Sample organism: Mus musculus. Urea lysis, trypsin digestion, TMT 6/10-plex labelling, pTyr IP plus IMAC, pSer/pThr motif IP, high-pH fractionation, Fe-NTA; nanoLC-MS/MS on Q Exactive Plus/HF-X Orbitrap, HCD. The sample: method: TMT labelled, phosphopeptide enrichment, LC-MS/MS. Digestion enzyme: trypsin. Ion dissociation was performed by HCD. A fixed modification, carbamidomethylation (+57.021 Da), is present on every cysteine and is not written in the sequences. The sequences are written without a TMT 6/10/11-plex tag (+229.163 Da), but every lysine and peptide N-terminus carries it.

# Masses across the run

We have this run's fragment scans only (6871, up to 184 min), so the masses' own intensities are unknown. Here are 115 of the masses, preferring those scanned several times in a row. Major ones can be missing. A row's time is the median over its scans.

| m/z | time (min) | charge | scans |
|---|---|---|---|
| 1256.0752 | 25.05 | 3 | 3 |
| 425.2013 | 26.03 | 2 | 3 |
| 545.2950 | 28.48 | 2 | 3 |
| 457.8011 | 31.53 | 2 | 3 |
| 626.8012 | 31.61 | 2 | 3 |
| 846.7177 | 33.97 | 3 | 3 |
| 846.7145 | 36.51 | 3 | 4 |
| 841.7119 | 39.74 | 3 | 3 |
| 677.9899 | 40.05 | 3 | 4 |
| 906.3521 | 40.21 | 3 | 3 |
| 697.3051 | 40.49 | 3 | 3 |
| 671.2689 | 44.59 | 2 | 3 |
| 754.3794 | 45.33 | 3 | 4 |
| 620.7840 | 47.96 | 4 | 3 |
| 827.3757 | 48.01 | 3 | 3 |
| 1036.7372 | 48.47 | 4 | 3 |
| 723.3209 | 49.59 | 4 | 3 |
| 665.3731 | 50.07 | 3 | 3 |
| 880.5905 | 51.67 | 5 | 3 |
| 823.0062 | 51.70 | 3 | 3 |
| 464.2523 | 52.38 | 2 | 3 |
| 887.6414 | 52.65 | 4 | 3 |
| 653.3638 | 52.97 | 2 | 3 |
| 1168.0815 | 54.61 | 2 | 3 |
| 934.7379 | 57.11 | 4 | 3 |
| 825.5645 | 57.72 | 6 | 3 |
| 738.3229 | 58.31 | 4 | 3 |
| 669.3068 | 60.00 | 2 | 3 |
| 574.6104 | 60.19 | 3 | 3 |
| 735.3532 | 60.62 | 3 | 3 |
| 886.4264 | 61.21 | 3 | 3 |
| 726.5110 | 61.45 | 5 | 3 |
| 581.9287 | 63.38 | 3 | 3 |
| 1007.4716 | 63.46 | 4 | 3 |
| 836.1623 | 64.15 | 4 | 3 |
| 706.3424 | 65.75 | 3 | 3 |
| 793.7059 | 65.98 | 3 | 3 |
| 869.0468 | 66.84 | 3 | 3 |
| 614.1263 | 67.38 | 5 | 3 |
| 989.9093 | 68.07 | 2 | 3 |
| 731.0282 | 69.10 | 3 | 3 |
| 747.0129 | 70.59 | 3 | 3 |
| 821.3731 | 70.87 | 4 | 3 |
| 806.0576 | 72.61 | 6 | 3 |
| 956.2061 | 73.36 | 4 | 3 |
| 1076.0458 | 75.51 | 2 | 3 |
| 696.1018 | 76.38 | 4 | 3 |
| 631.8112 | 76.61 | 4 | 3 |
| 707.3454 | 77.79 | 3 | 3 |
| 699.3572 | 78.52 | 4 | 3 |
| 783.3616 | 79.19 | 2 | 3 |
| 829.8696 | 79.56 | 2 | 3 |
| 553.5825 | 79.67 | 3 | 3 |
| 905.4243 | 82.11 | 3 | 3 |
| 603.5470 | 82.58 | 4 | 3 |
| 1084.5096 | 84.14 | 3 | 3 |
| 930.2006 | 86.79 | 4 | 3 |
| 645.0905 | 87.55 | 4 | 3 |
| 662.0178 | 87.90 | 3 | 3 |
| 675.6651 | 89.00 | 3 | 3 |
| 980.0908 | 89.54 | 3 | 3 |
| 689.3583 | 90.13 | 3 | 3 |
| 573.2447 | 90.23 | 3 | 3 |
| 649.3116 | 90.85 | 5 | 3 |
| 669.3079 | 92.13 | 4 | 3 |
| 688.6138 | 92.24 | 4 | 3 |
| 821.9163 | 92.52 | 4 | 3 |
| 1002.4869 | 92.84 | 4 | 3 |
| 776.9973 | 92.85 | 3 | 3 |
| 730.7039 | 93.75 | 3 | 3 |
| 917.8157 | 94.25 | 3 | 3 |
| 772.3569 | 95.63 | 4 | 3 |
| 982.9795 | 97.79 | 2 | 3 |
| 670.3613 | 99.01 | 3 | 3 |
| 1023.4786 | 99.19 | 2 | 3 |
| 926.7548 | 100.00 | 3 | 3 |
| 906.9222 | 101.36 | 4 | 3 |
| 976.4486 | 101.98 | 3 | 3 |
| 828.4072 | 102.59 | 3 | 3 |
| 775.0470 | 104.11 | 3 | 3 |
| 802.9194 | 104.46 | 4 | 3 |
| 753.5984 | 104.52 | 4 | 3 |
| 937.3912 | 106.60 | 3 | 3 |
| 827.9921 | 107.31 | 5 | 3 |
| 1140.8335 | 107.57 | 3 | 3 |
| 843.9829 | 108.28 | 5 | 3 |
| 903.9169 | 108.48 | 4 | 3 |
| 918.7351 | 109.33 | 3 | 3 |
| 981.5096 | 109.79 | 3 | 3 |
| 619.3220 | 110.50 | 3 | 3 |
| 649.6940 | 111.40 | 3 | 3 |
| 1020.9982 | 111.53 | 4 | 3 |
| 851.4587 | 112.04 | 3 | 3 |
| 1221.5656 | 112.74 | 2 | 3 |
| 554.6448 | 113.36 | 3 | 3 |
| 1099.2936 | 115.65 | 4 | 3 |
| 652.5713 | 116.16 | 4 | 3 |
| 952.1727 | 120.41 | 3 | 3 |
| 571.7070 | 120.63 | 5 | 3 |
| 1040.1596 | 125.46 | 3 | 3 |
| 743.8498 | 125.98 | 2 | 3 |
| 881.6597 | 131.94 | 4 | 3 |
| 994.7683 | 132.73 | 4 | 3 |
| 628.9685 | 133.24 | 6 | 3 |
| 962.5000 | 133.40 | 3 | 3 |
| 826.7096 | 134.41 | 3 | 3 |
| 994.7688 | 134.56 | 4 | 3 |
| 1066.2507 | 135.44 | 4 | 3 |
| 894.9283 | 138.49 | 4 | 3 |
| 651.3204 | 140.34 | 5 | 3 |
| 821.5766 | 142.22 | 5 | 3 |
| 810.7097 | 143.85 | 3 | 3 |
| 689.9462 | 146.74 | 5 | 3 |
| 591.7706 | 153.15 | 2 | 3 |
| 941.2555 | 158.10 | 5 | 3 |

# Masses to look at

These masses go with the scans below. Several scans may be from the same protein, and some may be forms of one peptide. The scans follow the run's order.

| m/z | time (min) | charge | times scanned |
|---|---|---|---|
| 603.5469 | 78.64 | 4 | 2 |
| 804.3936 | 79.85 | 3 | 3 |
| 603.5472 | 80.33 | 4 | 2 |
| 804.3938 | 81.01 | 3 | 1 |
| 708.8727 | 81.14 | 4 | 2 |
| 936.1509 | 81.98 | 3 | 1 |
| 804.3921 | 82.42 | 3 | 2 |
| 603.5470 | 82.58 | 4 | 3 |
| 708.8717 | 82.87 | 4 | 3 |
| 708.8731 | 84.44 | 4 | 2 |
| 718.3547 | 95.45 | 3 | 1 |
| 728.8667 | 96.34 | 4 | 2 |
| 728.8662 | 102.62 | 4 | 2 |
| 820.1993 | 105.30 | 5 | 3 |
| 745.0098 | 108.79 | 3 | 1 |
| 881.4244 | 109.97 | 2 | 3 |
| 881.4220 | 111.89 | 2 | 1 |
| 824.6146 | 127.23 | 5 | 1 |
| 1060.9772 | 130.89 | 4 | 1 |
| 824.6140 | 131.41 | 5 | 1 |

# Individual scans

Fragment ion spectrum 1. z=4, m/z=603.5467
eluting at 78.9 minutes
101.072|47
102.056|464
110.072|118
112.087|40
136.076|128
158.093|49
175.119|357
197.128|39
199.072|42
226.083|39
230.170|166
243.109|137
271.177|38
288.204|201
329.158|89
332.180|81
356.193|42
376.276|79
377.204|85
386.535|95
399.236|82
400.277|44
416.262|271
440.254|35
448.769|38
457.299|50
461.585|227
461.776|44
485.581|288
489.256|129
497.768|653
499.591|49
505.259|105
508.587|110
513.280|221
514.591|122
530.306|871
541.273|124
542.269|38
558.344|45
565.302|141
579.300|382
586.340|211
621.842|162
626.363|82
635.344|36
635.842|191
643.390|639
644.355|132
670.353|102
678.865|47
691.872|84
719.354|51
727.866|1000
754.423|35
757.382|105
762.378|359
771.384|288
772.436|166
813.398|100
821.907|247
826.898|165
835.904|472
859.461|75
Call: GLGEHRDYLS[+79.9663]DSELNQLR, confident, 99%
Source protein: Protein bassoon (Bsn, O88737)
Fragment annotation:
175.12	y1
288.20	y2
416.26	y3
530.31	y4
643.39	y5
772.44	y6
859.46	y7
400.28	b2
457.30	b3
586.34	b4
440.25	b6(2+)
497.77	b7(2+)
332.18	b7(3+)
579.30	b8(2+)
386.54	b8(3+)
635.84	b9(2+)
158.09	y1-NH3
271.18	y2-NH3
399.24	y3-NH3
513.28	y4-NH3
626.36	y5-NH3
754.42	y6-H2O
489.26	b7-NH3(2+)
670.35	b10-H3PO4(2+)
727.87	b11-H3PO4(2+)
771.38	b12-H3PO4(2+)
835.90	b13-H3PO4(2+)
558.34	a4
243.11	int(NQ)
356.19	int(LNQ)
101.07	immonium Q
102.06	immonium E
110.07	immonium H
112.09	immonium R-NH3
136.08	immonium Y
230.17	tag ion

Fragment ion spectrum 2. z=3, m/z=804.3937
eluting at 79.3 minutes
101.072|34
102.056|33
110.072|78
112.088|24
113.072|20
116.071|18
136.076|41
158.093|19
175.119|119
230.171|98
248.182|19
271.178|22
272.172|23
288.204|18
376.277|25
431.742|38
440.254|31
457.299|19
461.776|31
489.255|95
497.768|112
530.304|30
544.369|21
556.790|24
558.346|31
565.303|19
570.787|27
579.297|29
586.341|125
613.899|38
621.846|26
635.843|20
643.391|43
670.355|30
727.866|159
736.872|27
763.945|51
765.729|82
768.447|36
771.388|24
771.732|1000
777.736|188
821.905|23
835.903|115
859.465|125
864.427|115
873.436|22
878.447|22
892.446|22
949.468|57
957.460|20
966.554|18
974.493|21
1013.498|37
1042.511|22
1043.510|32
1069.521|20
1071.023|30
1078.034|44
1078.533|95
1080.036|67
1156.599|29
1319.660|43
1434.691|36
The same neutral mass as scan 1, at another charge and at about the same time. Recurring here: that scan's b7(2+), b8(2+), b9(2+), y1, y2, y4, y5 and y7.
Call: GLGEHRDYLS[+79.9663]DSELNQLR, confident, 99%
Source protein: Protein bassoon (Bsn, O88737)
Fragment annotation:
175.12	y1
288.20	y2
530.30	y4
643.39	y5
859.47	y7
974.49	y8
457.30	b3
586.34	b4
440.25	b6(2+)
497.77	b7(2+)
579.30	b8(2+)
635.84	b9(2+)
158.09	y1-NH3
271.18	y2-NH3
957.46	y8-NH3
1043.51	y9-H3PO4
1156.60	y10-H3PO4
1319.66	y11-H3PO4
1434.69	y12-H3PO4
864.43	y14-H3PO4(2+)
431.74	b6-NH3(2+)
489.26	b7-NH3(2+)
570.79	b8-NH3(2+)
670.36	b10-H3PO4(2+)
727.87	b11-H3PO4(2+)
771.39	b12-H3PO4(2+)
835.90	b13-H3PO4(2+)
892.45	b14-H3PO4(2+)
949.47	b15-H3PO4(2+)
1013.50	b16-H3PO4(2+)
558.35	a4
771.73	prec-H3PO4(3+)
101.07	immonium Q
102.06	immonium E
110.07	immonium H
112.09	immonium R-NH3
136.08	immonium Y
230.17	tag ion

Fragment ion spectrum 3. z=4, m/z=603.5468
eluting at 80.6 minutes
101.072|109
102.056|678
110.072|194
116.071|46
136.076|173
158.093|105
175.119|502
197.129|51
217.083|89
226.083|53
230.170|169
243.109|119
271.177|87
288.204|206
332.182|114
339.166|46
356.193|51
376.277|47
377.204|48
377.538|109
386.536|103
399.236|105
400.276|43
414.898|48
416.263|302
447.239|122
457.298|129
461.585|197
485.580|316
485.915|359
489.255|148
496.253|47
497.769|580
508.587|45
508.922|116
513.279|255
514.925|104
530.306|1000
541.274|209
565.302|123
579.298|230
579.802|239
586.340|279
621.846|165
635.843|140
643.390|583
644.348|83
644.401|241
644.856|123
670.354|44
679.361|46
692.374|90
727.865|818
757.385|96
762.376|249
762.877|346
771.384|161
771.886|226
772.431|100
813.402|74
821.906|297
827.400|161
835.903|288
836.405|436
The same precursor as scan 1, but 2 min later. Recurring here: scan 1's b8(3+), b9(2+), y1, y2, y3, y4, y5 and y6.
Call: GLGEHRDYLS[+79.9663]DSELNQLR, leaning, 75%; GLGEHRDYLSDS[+79.9663]ELNQLR, doubtful, 25%
The fragments leave the site open.
Source protein: Protein bassoon (Bsn, O88737)
Fragment annotation under the best match:
175.12	y1
288.20	y2
416.26	y3
530.31	y4
643.39	y5
772.43	y6
400.28	b2
457.30	b3
586.34	b4
497.77	b7(2+)
332.18	b7(3+)
579.30	b8(2+)
386.54	b8(3+)
635.84	b9(2+)
158.09	y1-NH3
271.18	y2-NH3
399.24	y3-NH3
513.28	y4-NH3
489.26	b7-NH3(2+)
670.35	b10-H3PO4(2+)
727.87	b11-H3PO4(2+)
771.38	b12-H3PO4(2+)
835.90	b13-H3PO4(2+)
217.08	int(SE)
243.11	int(NQ)
356.19	int(LNQ)
101.07	immonium Q
102.06	immonium E
110.07	immonium H
136.08	immonium Y
230.17	tag ion
579.80	b8(2+) M+1
771.89	b12-H3PO4(2+) M+1
836.41	b13-H3PO4(2+) M+1

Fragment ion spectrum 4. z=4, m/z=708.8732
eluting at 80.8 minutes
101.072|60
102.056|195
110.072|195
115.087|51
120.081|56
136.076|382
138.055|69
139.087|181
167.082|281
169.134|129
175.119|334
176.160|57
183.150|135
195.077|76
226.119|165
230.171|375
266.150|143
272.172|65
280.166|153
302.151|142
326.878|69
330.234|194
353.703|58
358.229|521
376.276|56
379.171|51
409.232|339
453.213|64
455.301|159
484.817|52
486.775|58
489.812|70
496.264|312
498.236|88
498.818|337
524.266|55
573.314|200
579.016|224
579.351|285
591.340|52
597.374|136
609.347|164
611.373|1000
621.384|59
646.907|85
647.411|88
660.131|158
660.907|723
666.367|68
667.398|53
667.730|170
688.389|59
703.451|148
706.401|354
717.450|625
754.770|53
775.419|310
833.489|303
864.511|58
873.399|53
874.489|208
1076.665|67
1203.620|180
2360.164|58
Call: QPPKSPQVLYS[+79.9663]PVS[+79.9663]PLSPHR, fairly confident, 85%; QPPKSPQVLY[+79.9663]SPVS[+79.9663]PLSPHR, doubtful, 15%
The fragments leave the site open.
Source protein: Protein bassoon (Bsn, O88737)
Fragment annotation under the best match:
175.12	y1
409.23	y3
496.26	y4
609.35	y5
706.40	y6
353.70	y6(2+)
873.40	y7
358.23	b1
455.30	b4(2+)
498.82	b5(2+)
611.37	b7(2+)
660.91	b8(2+)
717.45	b9(2+)
591.34	y5-H2O
688.39	y6-H2O
775.42	y7-H3PO4
874.49	y8-H3PO4
2360.16	y18-H2O
489.81	b5-H2O(2+)
833.49	b11-H3PO4(2+)
1203.62	b17-H2O(2+)
330.23	a1
226.12	int(PQ)
864.51	int(PPKSPQ)
101.07	immonium Q
110.07	immonium H
136.08	immonium Y
230.17	tag ion

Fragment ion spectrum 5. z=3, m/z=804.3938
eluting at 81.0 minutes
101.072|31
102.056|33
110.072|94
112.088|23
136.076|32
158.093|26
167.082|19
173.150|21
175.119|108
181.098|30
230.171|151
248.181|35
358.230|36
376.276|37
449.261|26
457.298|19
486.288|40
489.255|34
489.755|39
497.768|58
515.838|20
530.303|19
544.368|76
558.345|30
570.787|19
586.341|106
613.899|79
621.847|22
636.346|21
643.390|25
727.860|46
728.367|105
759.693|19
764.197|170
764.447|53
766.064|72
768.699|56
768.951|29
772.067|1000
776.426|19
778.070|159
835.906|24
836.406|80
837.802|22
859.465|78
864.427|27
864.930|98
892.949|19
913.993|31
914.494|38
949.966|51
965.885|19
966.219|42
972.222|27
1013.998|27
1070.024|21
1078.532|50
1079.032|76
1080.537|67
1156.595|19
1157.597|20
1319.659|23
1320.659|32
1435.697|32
The same precursor as scan 2, but 2 min later. Recurring here: scan 2's b3, b4, b7(2+), y1, y4, y5 and y7.
Call: GLGEHRDYLS[+79.9663]DSELNQLR, confident, 99%
Source protein: Protein bassoon (Bsn, O88737)
Fragment annotation:
175.12	y1
530.30	y4
643.39	y5
859.47	y7
457.30	b3
586.34	b4
497.77	b7(2+)
1157.60	b8
158.09	y1-NH3
1156.60	y10-H3PO4
1319.66	y11-H3PO4
864.43	y14-H3PO4(2+)
1014.00	y17-H3PO4(2+)
489.26	b7-NH3(2+)
570.79	b8-NH3(2+)
727.86	b11-H3PO4(2+)
835.91	b13-H3PO4(2+)
558.35	a4
101.07	immonium Q
102.06	immonium E
110.07	immonium H
112.09	immonium R-NH3
136.08	immonium Y
230.17	tag ion
489.76	b7-NH3(2+) M+1
1320.66	y11-H3PO4 M+1

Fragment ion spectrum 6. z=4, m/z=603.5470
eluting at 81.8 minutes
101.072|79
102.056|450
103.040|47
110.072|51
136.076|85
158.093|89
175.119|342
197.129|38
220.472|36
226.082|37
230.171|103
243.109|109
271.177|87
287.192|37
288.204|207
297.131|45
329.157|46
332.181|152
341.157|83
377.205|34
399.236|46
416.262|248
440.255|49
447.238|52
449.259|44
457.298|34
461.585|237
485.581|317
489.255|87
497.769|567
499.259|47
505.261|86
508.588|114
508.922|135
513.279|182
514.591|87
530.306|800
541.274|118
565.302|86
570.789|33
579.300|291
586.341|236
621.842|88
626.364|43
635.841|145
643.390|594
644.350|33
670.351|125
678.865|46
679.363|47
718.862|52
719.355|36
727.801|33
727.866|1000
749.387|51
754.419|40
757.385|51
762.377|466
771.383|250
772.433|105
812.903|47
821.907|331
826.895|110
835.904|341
The same neutral mass as scan 2, at another charge, but 3 min later. Recurring here: that scan's b6(2+), b7(2+), b8(2+), b9(2+), y1, y2, y4 and y5.
Call: GLGEHRDYLS[+79.9663]DSELNQLR, leaning, 75%; GLGEHRDYLSDS[+79.9663]ELNQLR, doubtful, 20%
The fragments leave the site open.
Source protein: Protein bassoon (Bsn, O88737)
Fragment annotation under the best match:
175.12	y1
288.20	y2
416.26	y3
530.31	y4
643.39	y5
772.43	y6
287.19	b1
457.30	b3
586.34	b4
440.26	b6(2+)
497.77	b7(2+)
332.18	b7(3+)
579.30	b8(2+)
635.84	b9(2+)
158.09	y1-NH3
271.18	y2-NH3
399.24	y3-NH3
513.28	y4-NH3
626.36	y5-NH3
754.42	y6-H2O
489.26	b7-NH3(2+)
570.79	b8-NH3(2+)
670.35	b10-H3PO4(2+)
727.87	b11-H3PO4(2+)
771.38	b12-H3PO4(2+)
835.90	b13-H3PO4(2+)
243.11	int(NQ)
101.07	immonium Q
102.06	immonium E
110.07	immonium H
136.08	immonium Y
230.17	tag ion

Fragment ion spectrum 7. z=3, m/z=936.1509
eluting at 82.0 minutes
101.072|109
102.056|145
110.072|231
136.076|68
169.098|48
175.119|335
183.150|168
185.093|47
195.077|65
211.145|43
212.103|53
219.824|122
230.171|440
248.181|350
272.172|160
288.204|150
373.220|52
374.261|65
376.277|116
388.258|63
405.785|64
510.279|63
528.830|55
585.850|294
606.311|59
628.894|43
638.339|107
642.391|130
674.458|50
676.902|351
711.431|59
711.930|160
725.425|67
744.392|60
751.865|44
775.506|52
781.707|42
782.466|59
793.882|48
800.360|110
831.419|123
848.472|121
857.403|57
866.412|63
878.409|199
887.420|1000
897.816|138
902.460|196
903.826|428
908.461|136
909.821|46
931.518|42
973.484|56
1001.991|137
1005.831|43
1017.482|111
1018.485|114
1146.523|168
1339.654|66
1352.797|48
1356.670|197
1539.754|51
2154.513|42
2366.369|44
Call: SKTPPSNLS[+79.9663]PIEDASPTEELR, confident, 99%
Source protein: Protein bassoon (Bsn, O88737)
Fragment annotation:
175.12	y1
288.20	y2
744.39	y6
831.42	y7
902.46	y8
1017.48	y9
1146.52	y10
1356.67	y12
674.46	b2
775.51	b3
388.26	b3(2+)
528.83	b6(2+)
585.85	b7(2+)
642.39	b8(2+)
1339.65	y12-NH3
1352.80	b9-H3PO4
676.90	b9-H3PO4(2+)
725.43	b10-H3PO4(2+)
102.06	immonium E
230.17	tag ion
1018.49	y9 M+1

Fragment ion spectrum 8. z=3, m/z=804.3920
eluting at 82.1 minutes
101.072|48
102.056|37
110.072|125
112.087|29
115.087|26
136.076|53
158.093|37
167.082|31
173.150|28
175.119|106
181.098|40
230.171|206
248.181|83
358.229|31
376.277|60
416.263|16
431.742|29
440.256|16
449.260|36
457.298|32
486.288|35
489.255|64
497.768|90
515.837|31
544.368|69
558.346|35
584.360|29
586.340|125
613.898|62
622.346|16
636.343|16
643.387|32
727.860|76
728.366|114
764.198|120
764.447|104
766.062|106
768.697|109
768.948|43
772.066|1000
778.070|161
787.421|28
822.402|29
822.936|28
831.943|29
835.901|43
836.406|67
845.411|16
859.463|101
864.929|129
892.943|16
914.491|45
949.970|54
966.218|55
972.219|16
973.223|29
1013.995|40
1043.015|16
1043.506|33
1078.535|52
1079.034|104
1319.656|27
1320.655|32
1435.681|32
The same neutral mass as scan 1, in a different charge state, but 3 min later. Shared peaks include scan 1's b3, b4, b6(2+), b7(2+), y1, y3, y5 and y7.
Call: GLGEHRDYLS[+79.9663]DSELNQLR, confident, 99%
Source protein: Protein bassoon (Bsn, O88737)
Fragment annotation:
175.12	y1
416.26	y3
643.39	y5
859.46	y7
457.30	b3
586.34	b4
440.26	b6(2+)
497.77	b7(2+)
158.09	y1-NH3
1043.51	y9-H3PO4
1319.66	y11-H3PO4
1014.00	y17-H3PO4(2+)
431.74	b6-NH3(2+)
489.26	b7-NH3(2+)
727.86	b11-H3PO4(2+)
835.90	b13-H3PO4(2+)
558.35	a4
101.07	immonium Q
102.06	immonium E
110.07	immonium H
112.09	immonium R-NH3
136.08	immonium Y
230.17	tag ion
728.37	b11-H3PO4(2+) M+1
836.41	b13-H3PO4(2+) M+1
1320.66	y11-H3PO4 M+1

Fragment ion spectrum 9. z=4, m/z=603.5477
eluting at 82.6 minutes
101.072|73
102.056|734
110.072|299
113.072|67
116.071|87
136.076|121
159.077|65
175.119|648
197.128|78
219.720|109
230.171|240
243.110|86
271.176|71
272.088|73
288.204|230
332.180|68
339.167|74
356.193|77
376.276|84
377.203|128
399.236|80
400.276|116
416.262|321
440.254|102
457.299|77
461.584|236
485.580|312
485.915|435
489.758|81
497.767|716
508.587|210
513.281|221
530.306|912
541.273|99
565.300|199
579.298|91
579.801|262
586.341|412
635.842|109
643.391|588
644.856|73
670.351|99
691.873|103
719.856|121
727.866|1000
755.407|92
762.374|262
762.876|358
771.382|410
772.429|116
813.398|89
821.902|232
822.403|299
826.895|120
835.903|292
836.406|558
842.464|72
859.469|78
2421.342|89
Same neutral mass as scan 5, in a different charge state, but 2 min later. Shared peaks include that scan's b3, b4, b7(2+), y1, y4, y5 and y7.
Call: GLGEHRDYLS[+79.9663]DSELNQLR, confident, 99%
Source protein: Protein bassoon (Bsn, O88737)
Fragment annotation:
175.12	y1
288.20	y2
416.26	y3
530.31	y4
643.39	y5
772.43	y6
859.47	y7
400.28	b2
457.30	b3
586.34	b4
440.25	b6(2+)
497.77	b7(2+)
332.18	b7(3+)
579.30	b8(2+)
635.84	b9(2+)
271.18	y2-NH3
399.24	y3-NH3
513.28	y4-NH3
755.41	y6-NH3
670.35	b10-H3PO4(2+)
727.87	b11-H3PO4(2+)
771.38	b12-H3PO4(2+)
835.90	b13-H3PO4(2+)
243.11	int(NQ)
356.19	int(LNQ)
101.07	immonium Q
102.06	immonium E
110.07	immonium H
136.08	immonium Y
230.17	tag ion
836.41	b13-H3PO4(2+) M+1

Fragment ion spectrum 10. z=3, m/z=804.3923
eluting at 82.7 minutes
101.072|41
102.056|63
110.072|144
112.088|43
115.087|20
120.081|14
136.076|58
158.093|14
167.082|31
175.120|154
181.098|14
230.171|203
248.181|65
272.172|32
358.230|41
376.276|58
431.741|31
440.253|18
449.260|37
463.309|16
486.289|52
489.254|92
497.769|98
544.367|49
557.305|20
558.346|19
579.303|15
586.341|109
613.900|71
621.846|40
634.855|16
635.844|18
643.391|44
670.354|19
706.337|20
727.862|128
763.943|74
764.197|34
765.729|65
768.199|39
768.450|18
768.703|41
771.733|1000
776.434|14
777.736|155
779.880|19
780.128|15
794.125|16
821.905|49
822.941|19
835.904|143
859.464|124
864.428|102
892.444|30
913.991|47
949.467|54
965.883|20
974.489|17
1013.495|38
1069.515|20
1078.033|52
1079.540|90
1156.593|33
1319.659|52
The same precursor as scan 8. Recurring here: scan 8's b4, b6(2+), b7(2+), y1, y5 and y7.
Call: GLGEHRDYLS[+79.9663]DSELNQLR, confident, 99%
Source protein: Protein bassoon (Bsn, O88737)
Fragment annotation:
175.12	y1
643.39	y5
859.46	y7
974.49	y8
586.34	b4
440.25	b6(2+)
497.77	b7(2+)
579.30	b8(2+)
635.84	b9(2+)
158.09	y1-NH3
1156.59	y10-H3PO4
1319.66	y11-H3PO4
864.43	y14-H3PO4(2+)
431.74	b6-NH3(2+)
489.25	b7-NH3(2+)
670.35	b10-H3PO4(2+)
727.86	b11-H3PO4(2+)
835.90	b13-H3PO4(2+)
892.44	b14-H3PO4(2+)
949.47	b15-H3PO4(2+)
1013.50	b16-H3PO4(2+)
558.35	a4
771.73	prec-H3PO4(3+)
101.07	immonium Q
102.06	immonium E
110.07	immonium H
112.09	immonium R-NH3
136.08	immonium Y
230.17	tag ion

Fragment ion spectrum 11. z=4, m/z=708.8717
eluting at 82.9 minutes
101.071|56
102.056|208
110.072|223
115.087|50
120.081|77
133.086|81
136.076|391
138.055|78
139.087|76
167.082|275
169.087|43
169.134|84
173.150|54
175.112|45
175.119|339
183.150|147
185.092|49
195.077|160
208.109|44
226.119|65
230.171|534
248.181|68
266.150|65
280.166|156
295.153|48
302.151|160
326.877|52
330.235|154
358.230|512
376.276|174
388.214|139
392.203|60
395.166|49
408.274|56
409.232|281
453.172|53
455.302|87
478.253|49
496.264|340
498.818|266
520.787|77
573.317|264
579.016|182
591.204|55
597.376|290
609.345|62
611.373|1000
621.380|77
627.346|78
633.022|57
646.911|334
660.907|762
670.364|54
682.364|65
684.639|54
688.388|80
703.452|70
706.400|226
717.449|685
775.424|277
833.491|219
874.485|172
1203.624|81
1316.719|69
The same precursor as scan 4, but 2 min later. Shared peaks include scan 4's b7(2+), b8(2+), b9(2+), y1, y3, y4, y5 and y6.
Call: QPPKSPQVLYS[+79.9663]PVS[+79.9663]PLSPHR, fairly confident, 85%; QPPKSPQVLY[+79.9663]SPVS[+79.9663]PLSPHR, doubtful, 10%
The fragments leave the site open.
Source protein: Protein bassoon (Bsn, O88737)
Fragment annotation under the best match:
175.12	y1
409.23	y3
496.26	y4
609.35	y5
706.40	y6
358.23	b1
455.30	b4(2+)
498.82	b5(2+)
611.37	b7(2+)
660.91	b8(2+)
717.45	b9(2+)
295.15	y2-NH3
392.20	y3-NH3
478.25	y4-H2O
688.39	y6-H2O
775.42	y7-H3PO4
388.21	y7-H3PO4(2+)
874.49	y8-H3PO4
833.49	b11-H3PO4(2+)
1203.62	b17-H2O(2+)
330.24	a1
167.08	int(SP-H2O)
185.09	int(SP)
226.12	int(PQ)
101.07	immonium Q
110.07	immonium H
136.08	immonium Y
230.17	tag ion

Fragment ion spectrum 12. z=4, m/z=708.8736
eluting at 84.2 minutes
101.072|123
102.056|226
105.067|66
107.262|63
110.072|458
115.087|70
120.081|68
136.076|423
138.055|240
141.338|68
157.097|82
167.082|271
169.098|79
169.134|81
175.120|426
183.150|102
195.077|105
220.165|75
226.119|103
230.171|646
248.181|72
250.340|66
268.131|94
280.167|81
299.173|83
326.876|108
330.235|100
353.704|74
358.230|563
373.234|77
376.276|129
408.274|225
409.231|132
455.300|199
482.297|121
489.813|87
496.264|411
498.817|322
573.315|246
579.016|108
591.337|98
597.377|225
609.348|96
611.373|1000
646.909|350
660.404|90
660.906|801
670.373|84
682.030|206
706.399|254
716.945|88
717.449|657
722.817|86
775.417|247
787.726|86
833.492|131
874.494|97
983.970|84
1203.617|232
Same precursor as scan 4, but 3 min later. The peaks in common include scan 4's b8(2+), b9(2+), y1, y3, y4, y5, y6 and y6(2+).
Call: QPPKSPQVLYS[+79.9663]PVS[+79.9663]PLSPHR, leaning, 80%; QPPKSPQVLY[+79.9663]SPVS[+79.9663]PLSPHR, doubtful, 15%
The fragments leave the site open.
Source protein: Protein bassoon (Bsn, O88737)
Fragment annotation under the best match:
175.12	y1
409.23	y3
496.26	y4
609.35	y5
706.40	y6
353.70	y6(2+)
358.23	b1
455.30	b4(2+)
498.82	b5(2+)
611.37	b7(2+)
660.91	b8(2+)
717.45	b9(2+)
591.34	y5-H2O
775.42	y7-H3PO4
874.49	y8-H3PO4
489.81	b5-H2O(2+)
833.49	b11-H3PO4(2+)
1203.62	b17-H2O(2+)
330.24	a1
226.12	int(PQ)
101.07	immonium Q
110.07	immonium H
136.08	immonium Y
230.17	tag ion

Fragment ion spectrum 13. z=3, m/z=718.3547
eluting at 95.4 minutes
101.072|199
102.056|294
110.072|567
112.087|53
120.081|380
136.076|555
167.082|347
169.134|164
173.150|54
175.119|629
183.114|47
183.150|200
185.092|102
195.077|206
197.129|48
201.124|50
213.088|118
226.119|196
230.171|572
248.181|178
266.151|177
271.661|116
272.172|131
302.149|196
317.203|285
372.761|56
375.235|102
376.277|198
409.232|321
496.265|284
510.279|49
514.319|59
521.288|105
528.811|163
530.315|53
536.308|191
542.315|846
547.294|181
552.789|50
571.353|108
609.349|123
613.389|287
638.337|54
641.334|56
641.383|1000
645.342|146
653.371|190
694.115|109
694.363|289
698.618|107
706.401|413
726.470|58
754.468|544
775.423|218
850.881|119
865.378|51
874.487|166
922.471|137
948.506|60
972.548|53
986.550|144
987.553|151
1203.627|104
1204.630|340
Relative to scan 11, the neutral mass is about 679.42 Da lighter. Shared peaks include that scan's y1, y3, y4, y5 and y6.
Call: SPQVLYS[+79.9663]PVS[+79.9663]PLSPHR, fairly confident, 95%
Source protein: Protein bassoon (Bsn, O88737)
Fragment annotation:
175.12	y1
409.23	y3
496.27	y4
609.35	y5
706.40	y6
317.20	b1
542.32	b3
641.38	b4
754.47	b5
775.42	y7-H3PO4
874.49	y8-H3PO4
986.55	b7-H3PO4
514.32	a3
613.39	a4
726.47	a5
167.08	int(SP-H2O)
169.13	int(PV-CO)
183.11	int(LS-H2O)
185.09	int(SP)
197.13	int(PV)
201.12	int(LS)
226.12	int(PQ)
101.07	immonium Q
110.07	immonium H
112.09	immonium R-NH3
136.08	immonium Y
230.17	tag ion
987.55	b7-H3PO4 M+1

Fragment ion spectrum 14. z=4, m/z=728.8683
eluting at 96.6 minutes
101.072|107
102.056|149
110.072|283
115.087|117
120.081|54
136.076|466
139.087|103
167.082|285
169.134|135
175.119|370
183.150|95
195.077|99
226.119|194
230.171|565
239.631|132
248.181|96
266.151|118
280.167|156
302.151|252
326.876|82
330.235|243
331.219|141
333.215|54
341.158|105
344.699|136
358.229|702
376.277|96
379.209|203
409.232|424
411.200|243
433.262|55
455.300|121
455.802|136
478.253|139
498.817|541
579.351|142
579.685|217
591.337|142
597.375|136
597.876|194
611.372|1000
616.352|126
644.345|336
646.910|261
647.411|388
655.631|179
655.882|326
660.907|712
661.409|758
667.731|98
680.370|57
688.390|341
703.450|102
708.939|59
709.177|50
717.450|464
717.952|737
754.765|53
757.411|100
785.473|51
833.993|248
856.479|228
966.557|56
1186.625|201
Compared with scan 4, the neutral mass is about 79.98 Da heavier. Recurring here: that scan's b1, b4(2+), b5(2+), b7(2+), b8(2+), b9(2+), y1 and y3.
Call: QPPKSPQVLY[+79.9663]SPVS[+79.9663]PLS[+79.9663]PHR, leaning, 65%; QPPKSPQVLYS[+79.9663]PVS[+79.9663]PLS[+79.9663]PHR, doubtful, 20%; QPPKSPQVLY[+79.9663]S[+79.9663]PVSPLS[+79.9663]PHR, doubtful, 10%
The fragments leave the site open.
Source protein: Protein bassoon (Bsn, O88737)
Fragment annotation under the best match:
175.12	y1
409.23	y3
358.23	b1
455.30	b4(2+)
498.82	b5(2+)
611.37	b7(2+)
660.91	b8(2+)
717.45	b9(2+)
478.25	y4-H3PO4
239.63	y4-H3PO4(2+)
591.34	y5-H3PO4
688.39	y6-H3PO4
344.70	y6-H3PO4(2+)
708.94	b9-NH3(2+)
330.24	a1
226.12	int(PQ)
101.07	immonium Q
110.07	immonium H
136.08	immonium Y
230.17	tag ion
455.80	b4(2+) M+1
661.41	b8(2+) M+1
717.95	b9(2+) M+1

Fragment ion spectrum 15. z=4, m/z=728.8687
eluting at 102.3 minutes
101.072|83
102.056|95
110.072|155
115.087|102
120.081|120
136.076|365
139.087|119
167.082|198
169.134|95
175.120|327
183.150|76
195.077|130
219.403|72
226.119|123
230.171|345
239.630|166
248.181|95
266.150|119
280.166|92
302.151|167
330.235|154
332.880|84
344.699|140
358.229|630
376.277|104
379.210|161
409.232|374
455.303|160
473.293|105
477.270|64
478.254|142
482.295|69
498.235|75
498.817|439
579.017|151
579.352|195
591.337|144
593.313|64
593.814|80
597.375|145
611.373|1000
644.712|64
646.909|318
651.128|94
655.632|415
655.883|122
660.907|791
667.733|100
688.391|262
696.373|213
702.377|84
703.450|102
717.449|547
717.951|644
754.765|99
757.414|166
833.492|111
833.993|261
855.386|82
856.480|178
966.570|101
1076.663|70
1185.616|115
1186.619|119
Compared with scan 4, the neutral mass is about 79.98 Da heavier. Shared peaks include that scan's b1, b4(2+), b5(2+), b7(2+), b8(2+), b9(2+), y1 and y3.
Call: QPPKSPQVLYS[+79.9663]PVS[+79.9663]PLS[+79.9663]PHR, leaning, 65%; QPPKSPQVLY[+79.9663]SPVS[+79.9663]PLS[+79.9663]PHR, doubtful, 30%
The fragments leave the site open.
Source protein: Protein bassoon (Bsn, O88737)
Fragment annotation under the best match:
175.12	y1
409.23	y3
358.23	b1
455.30	b4(2+)
498.82	b5(2+)
611.37	b7(2+)
660.91	b8(2+)
717.45	b9(2+)
478.25	y4-H3PO4
239.63	y4-H3PO4(2+)
591.34	y5-H3PO4
688.39	y6-H3PO4
344.70	y6-H3PO4(2+)
855.39	y7-H3PO4
1076.66	b6-NH3
833.49	b11-H3PO4(2+)
330.24	a1
226.12	int(PQ)
101.07	immonium Q
110.07	immonium H
136.08	immonium Y
230.17	tag ion
717.95	b9(2+) M+1

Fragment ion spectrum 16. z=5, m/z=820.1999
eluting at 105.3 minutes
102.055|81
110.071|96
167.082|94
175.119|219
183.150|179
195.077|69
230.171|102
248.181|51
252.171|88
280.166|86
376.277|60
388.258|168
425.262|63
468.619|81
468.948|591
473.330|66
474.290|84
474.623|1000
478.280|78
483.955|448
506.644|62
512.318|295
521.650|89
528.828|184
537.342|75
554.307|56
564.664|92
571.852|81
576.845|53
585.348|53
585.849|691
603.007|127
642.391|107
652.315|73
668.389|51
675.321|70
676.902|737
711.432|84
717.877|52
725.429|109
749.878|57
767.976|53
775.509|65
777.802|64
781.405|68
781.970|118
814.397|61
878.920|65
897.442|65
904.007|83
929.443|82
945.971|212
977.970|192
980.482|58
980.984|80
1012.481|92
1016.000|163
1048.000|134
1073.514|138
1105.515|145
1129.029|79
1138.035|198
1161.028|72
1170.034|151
Against scan 7, the neutral mass is about 1290.53 Da heavier. The peaks in common include that scan's b3, b3(2+), b6(2+), b7(2+), b8(2+) and y1.
Call: SKTPPSNLS[+79.9663]PIEDAS[+79.9663]PTEELRQAAEM[+15.9949]EELHR, confident, 98%
Source protein: Protein bassoon (Bsn, O88737)
Fragment annotation:
175.12	y1
425.26	y3
554.31	y4
749.88	y12(2+)
814.40	y13(2+)
878.92	y14(2+)
929.44	y15(2+)
977.97	y16(2+)
652.32	y16(3+)
775.51	b3
388.26	b3(2+)
528.83	b6(2+)
585.85	b7(2+)
642.39	b8(2+)
717.88	y12-CH4SO(2+)
897.44	y15-CH4SO(2+)
945.97	y16-CH4SO(2+)
1012.48	y17-H3PO4(2+)
1048.00	y18-H3PO4(2+)
1105.52	y19-H3PO4(2+)
1170.03	y20-H3PO4(2+)
576.85	b7-H2O(2+)
676.90	b9-H3PO4(2+)
725.43	b10-H3PO4(2+)
781.97	b11-H3PO4(2+)
904.01	b13-H3PO4(2+)
102.06	immonium E
110.07	immonium H
230.17	tag ion

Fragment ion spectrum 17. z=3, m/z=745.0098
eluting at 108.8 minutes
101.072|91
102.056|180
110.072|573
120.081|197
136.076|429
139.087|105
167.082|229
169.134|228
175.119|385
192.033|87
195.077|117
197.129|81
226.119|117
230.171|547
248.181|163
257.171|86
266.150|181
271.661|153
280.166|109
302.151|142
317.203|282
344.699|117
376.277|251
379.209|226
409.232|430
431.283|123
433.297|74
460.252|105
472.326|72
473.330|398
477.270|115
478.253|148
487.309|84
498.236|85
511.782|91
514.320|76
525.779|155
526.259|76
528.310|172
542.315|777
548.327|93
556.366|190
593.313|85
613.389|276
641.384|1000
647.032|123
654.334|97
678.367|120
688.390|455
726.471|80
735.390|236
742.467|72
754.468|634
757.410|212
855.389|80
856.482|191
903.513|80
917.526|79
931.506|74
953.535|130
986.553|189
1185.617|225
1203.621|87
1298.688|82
Relative to scan 13, the neutral mass is about 79.97 Da heavier. The peaks in common include that scan's b1, b3, b4, b5, y1 and y3.
Call: SPQVLYS[+79.9663]PVS[+79.9663]PLS[+79.9663]PHR, confident, 99%
Source protein: Protein bassoon (Bsn, O88737)
Fragment annotation:
175.12	y1
409.23	y3
317.20	b1
542.32	b3
641.38	b4
754.47	b5
917.53	b6
478.25	y4-H3PO4
688.39	y6-H3PO4
344.70	y6-H3PO4(2+)
855.39	y7-H3PO4
526.26	y9-H3PO4(2+)
986.55	b7-H3PO4
514.32	a3
613.39	a4
726.47	a5
169.13	int(PV-CO)
197.13	int(PV)
226.12	int(PQ)
101.07	immonium Q
110.07	immonium H
136.08	immonium Y
230.17	tag ion

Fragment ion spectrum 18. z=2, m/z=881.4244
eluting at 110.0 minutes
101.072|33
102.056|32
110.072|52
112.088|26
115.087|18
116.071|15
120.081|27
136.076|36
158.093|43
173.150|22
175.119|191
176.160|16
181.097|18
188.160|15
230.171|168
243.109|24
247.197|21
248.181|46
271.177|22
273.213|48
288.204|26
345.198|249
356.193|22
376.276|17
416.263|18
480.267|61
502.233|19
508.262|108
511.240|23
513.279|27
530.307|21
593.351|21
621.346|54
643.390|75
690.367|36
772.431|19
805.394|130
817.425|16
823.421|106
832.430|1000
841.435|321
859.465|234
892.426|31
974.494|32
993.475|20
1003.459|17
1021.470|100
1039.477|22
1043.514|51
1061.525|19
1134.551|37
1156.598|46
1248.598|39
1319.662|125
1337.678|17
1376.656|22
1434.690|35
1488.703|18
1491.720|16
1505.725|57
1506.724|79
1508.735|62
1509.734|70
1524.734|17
Relative to scan 8, this peptide measures about 649.32 Da lighter. The peaks in common include scan 8's y1, y3, y5 and y7.
Call: DYLS[+79.9663]DSELNQLR, confident, 99%
Source protein: Protein bassoon (Bsn, O88737)
Fragment annotation:
175.12	y1
288.20	y2
416.26	y3
530.31	y4
643.39	y5
772.43	y6
859.47	y7
974.49	y8
345.20	b1
508.26	b2
621.35	b3
158.09	y1-NH3
271.18	y2-NH3
513.28	y4-NH3
1043.51	y9-H3PO4
1156.60	y10-H3PO4
1319.66	y11-H3PO4
690.37	b4-H3PO4
805.39	b5-H3PO4
892.43	b6-H3PO4
1021.47	b7-H3PO4
1134.55	b8-H3PO4
1248.60	b9-H3PO4
1376.66	b10-H3PO4
480.27	a2
593.35	a3
832.43	prec-H3PO4(2+)
243.11	int(NQ)
356.19	int(LNQ)
101.07	immonium Q
102.06	immonium E
112.09	immonium R-NH3
136.08	immonium Y
230.17	tag ion

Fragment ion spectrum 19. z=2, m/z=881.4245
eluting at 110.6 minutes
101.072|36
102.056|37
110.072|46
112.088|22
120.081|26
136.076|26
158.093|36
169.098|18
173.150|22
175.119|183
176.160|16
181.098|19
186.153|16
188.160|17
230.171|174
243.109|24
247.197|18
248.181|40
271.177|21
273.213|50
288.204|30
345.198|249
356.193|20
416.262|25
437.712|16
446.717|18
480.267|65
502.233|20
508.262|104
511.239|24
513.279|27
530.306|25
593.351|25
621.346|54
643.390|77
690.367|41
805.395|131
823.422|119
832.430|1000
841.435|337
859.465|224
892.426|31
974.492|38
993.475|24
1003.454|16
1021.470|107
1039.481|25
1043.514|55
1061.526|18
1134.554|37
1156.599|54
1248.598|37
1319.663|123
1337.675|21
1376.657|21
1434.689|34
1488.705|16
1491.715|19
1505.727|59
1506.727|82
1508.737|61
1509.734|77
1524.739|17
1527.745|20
The same precursor as scan 18. Shared peaks include scan 18's b3, y1, y2, y3, y4, y5, y7 and y8.
Call: DYLS[+79.9663]DSELNQLR, confident, 99%
Source protein: Protein bassoon (Bsn, O88737)
Fragment annotation:
175.12	y1
288.20	y2
416.26	y3
530.31	y4
643.39	y5
859.47	y7
974.49	y8
345.20	b1
508.26	b2
621.35	b3
158.09	y1-NH3
271.18	y2-NH3
513.28	y4-NH3
1043.51	y9-H3PO4
1156.60	y10-H3PO4
1319.66	y11-H3PO4
690.37	b4-H3PO4
805.40	b5-H3PO4
892.43	b6-H3PO4
1021.47	b7-H3PO4
1134.55	b8-H3PO4
1248.60	b9-H3PO4
1376.66	b10-H3PO4
480.27	a2
593.35	a3
832.43	prec-H3PO4(2+)
243.11	int(NQ)
356.19	int(LNQ)
101.07	immonium Q
102.06	immonium E
112.09	immonium R-NH3
136.08	immonium Y
230.17	tag ion

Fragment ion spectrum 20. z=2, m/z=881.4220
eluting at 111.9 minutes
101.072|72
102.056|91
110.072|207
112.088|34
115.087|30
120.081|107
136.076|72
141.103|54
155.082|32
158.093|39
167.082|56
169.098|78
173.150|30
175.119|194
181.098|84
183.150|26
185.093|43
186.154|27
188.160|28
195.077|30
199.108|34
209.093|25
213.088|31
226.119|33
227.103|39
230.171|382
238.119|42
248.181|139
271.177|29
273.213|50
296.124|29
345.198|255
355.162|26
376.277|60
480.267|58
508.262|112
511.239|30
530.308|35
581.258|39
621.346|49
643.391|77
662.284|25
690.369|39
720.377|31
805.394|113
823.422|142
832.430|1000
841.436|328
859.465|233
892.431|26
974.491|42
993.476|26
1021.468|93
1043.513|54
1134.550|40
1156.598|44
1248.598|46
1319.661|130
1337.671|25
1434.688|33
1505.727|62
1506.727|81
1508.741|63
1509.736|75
The same precursor as scan 18, but 2 min later. The peaks in common include scan 18's b1, b2, b3, y1, y4, y5, y7 and y8.
Call: DYLS[+79.9663]DSELNQLR, confident, 99%
Source protein: Protein bassoon (Bsn, O88737)
Fragment annotation:
175.12	y1
530.31	y4
643.39	y5
859.47	y7
974.49	y8
345.20	b1
508.26	b2
621.35	b3
158.09	y1-NH3
271.18	y2-NH3
1043.51	y9-H3PO4
1156.60	y10-H3PO4
1319.66	y11-H3PO4
690.37	b4-H3PO4
805.39	b5-H3PO4
892.43	b6-H3PO4
1021.47	b7-H3PO4
1134.55	b8-H3PO4
1248.60	b9-H3PO4
480.27	a2
832.43	prec-H3PO4(2+)
101.07	immonium Q
102.06	immonium E
112.09	immonium R-NH3
136.08	immonium Y
230.17	tag ion

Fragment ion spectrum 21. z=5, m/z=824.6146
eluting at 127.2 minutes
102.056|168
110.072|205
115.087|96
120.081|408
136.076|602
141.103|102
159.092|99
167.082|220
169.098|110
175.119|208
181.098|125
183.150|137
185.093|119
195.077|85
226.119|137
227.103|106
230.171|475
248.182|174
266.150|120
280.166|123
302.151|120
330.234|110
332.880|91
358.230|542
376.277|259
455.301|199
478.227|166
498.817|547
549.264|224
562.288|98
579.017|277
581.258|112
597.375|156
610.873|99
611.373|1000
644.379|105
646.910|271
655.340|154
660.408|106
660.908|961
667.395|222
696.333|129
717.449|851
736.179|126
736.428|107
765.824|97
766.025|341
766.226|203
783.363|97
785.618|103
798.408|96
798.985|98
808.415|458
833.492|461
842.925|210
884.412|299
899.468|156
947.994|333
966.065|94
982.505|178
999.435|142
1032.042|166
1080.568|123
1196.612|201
Against scan 4, this peptide measures about 1286.57 Da heavier. Recurring here: that scan's b1, b4(2+), b5(2+), b7(2+), b8(2+), b9(2+) and y1.
Call: QPPKSPQVLYS[+79.9663]PVS[+79.9663]PLS[+79.9663]PHRLLDTSFASSER, fairly confident, 95%
Source protein: Protein bassoon (Bsn, O88737)
Fragment annotation:
175.12	y1
478.23	y4
549.26	y5
696.33	y6
783.36	y7
884.41	y8
999.44	y9
808.42	y14(2+)
358.23	b1
455.30	b4(2+)
498.82	b5(2+)
611.37	b7(2+)
660.91	b8(2+)
717.45	b9(2+)
798.99	b10(2+)
842.93	y15-H3PO4(2+)
899.47	y16-H3PO4(2+)
947.99	y17-H3PO4(2+)
833.49	b11-H3PO4(2+)
330.23	a1
167.08	int(SP-H2O)
185.09	int(SP)
226.12	int(PQ)
102.06	immonium E
110.07	immonium H
120.08	immonium F
136.08	immonium Y
230.17	tag ion

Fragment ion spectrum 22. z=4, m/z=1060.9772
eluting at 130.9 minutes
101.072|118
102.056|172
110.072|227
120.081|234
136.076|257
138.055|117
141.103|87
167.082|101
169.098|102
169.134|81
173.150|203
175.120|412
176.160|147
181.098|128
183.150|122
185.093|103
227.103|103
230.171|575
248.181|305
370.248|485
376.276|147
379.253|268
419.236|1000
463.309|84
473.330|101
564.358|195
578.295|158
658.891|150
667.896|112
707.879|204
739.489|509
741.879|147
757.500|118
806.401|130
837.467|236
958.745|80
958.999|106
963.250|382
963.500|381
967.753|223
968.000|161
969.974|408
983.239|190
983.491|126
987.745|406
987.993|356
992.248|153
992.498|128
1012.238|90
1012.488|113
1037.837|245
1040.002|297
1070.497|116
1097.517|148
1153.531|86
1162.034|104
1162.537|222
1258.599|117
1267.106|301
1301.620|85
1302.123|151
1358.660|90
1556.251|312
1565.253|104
Call: S[+79.9663]KT[+79.9663]PPSNLS[+79.9663]PIEDAS[+79.9663]PTEELRQAAEMEELHR, tentative, 40%; S[+79.9663]KTPPS[+79.9663]NLS[+79.9663]PIEDAS[+79.9663]PTEELRQAAEMEELHR, doubtful, 30%; SKT[+79.9663]PPS[+79.9663]NLS[+79.9663]PIEDAS[+79.9663]PTEELRQAAEMEELHR, doubtful, 15%; S[+79.9663]KT[+79.9663]PPS[+79.9663]NLSPIEDAS[+79.9663]PTEELRQAAEMEELHR, doubtful, 5%
The fragments leave the site open.
Source protein: Protein bassoon (Bsn, O88737)
Fragment annotation under the best match:
175.12	y1
741.88	y12(2+)
806.40	y13(2+)
969.97	y16(2+)
1040.00	y18-H3PO4(2+)
1097.52	y19-H3PO4(2+)
1162.03	y20-H3PO4(2+)
1267.11	y22-H3PO4(2+)
837.47	b3-H3PO4
419.24	b3-H3PO4(2+)
101.07	immonium Q
102.06	immonium E
110.07	immonium H
230.17	tag ion
1162.54	y20-H3PO4(2+) M+1

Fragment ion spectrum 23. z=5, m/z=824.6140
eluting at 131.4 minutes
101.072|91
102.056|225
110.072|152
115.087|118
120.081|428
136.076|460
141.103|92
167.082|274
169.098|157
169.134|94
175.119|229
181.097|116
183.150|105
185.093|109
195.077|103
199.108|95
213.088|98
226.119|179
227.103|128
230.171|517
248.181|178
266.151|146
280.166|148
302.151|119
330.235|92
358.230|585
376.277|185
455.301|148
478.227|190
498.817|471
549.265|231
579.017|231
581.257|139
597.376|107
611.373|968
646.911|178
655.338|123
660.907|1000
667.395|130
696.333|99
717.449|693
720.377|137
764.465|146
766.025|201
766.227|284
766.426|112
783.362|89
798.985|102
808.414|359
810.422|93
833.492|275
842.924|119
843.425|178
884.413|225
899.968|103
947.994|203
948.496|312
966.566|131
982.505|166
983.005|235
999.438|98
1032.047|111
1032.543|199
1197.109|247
Same precursor as scan 21, but 4 min later. The peaks in common include that scan's y1, y4, y5, y6, y7, y8, y9 and y14(2+).
Call: QPPKSPQVLYS[+79.9663]PVS[+79.9663]PLS[+79.9663]PHRLLDTSFASSER, fairly confident, 95%
Source protein: Protein bassoon (Bsn, O88737)
Fragment annotation:
175.12	y1
478.23	y4
549.27	y5
696.33	y6
783.36	y7
884.41	y8
999.44	y9
808.41	y14(2+)
358.23	b1
455.30	b4(2+)
498.82	b5(2+)
611.37	b7(2+)
660.91	b8(2+)
717.45	b9(2+)
798.99	b10(2+)
842.92	y15-H3PO4(2+)
947.99	y17-H3PO4(2+)
833.49	b11-H3PO4(2+)
330.24	a1
167.08	int(SP-H2O)
185.09	int(SP)
226.12	int(PQ)
101.07	immonium Q
102.06	immonium E
110.07	immonium H
120.08	immonium F
136.08	immonium Y
230.17	tag ion
843.43	y15-H3PO4(2+) M+1
948.50	y17-H3PO4(2+) M+1

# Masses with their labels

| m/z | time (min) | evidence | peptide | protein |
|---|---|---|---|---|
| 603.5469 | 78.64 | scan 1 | GLGEHRDYLS[+79.9663]DSELNQLR | Bsn |
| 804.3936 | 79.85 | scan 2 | GLGEHRDYLS[+79.9663]DSELNQLR | Bsn |
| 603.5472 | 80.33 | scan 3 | GLGEHRDYLS[+79.9663]DSELNQLR (site uncertain) | Bsn |
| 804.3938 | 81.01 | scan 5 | GLGEHRDYLS[+79.9663]DSELNQLR | Bsn |
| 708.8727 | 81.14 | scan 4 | QPPKSPQVLYS[+79.9663]PVS[+79.9663]PLSPHR (site uncertain) | Bsn |
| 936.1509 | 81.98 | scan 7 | SKTPPSNLS[+79.9663]PIEDASPTEELR | Bsn |
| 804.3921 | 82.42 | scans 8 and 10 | GLGEHRDYLS[+79.9663]DSELNQLR | Bsn |
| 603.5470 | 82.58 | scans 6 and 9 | GLGEHRDYLS[+79.9663]DSELNQLR | Bsn |
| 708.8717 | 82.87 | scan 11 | QPPKSPQVLYS[+79.9663]PVS[+79.9663]PLSPHR (site uncertain) | Bsn |
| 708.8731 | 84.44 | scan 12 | QPPKSPQVLYS[+79.9663]PVS[+79.9663]PLSPHR (site uncertain) | Bsn |
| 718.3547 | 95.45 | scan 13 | SPQVLYS[+79.9663]PVS[+79.9663]PLSPHR | Bsn |
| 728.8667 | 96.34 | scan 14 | QPPKSPQVLY[+79.9663]SPVS[+79.9663]PLS[+79.9663]PHR (site uncertain) | Bsn |
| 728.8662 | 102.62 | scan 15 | QPPKSPQVLYS[+79.9663]PVS[+79.9663]PLS[+79.9663]PHR (site uncertain) | Bsn |
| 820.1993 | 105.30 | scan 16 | SKTPPSNLS[+79.9663]PIEDAS[+79.9663]PTEELRQAAEM[+15.9949]EELHR | Bsn |
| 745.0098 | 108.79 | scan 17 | SPQVLYS[+79.9663]PVS[+79.9663]PLS[+79.9663]PHR | Bsn |
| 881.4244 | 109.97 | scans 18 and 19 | DYLS[+79.9663]DSELNQLR | Bsn |
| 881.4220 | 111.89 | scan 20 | DYLS[+79.9663]DSELNQLR | Bsn |
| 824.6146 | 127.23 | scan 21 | QPPKSPQVLYS[+79.9663]PVS[+79.9663]PLS[+79.9663]PHRLLDTSFASSER | Bsn |
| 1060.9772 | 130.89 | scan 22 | S[+79.9663]KT[+79.9663]PPSNLS[+79.9663]PIEDAS[+79.9663]PTEELRQAAEMEELHR (site uncertain) | Bsn |
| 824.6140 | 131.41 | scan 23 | QPPKSPQVLYS[+79.9663]PVS[+79.9663]PLS[+79.9663]PHRLLDTSFASSER | Bsn |

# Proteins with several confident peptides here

- Scans 1, 2, 3, 4, 5, 6, 7, 8, 9, 10, 11, 12, 13, 14, 15, 16, 17, 18, 19, 20, 21, 22 and 23: 7 peptides of Protein bassoon (Bsn, O88737). These scans cover residues 1100-1130, 2795-2825 and 3013-3030 of its 3942 residues.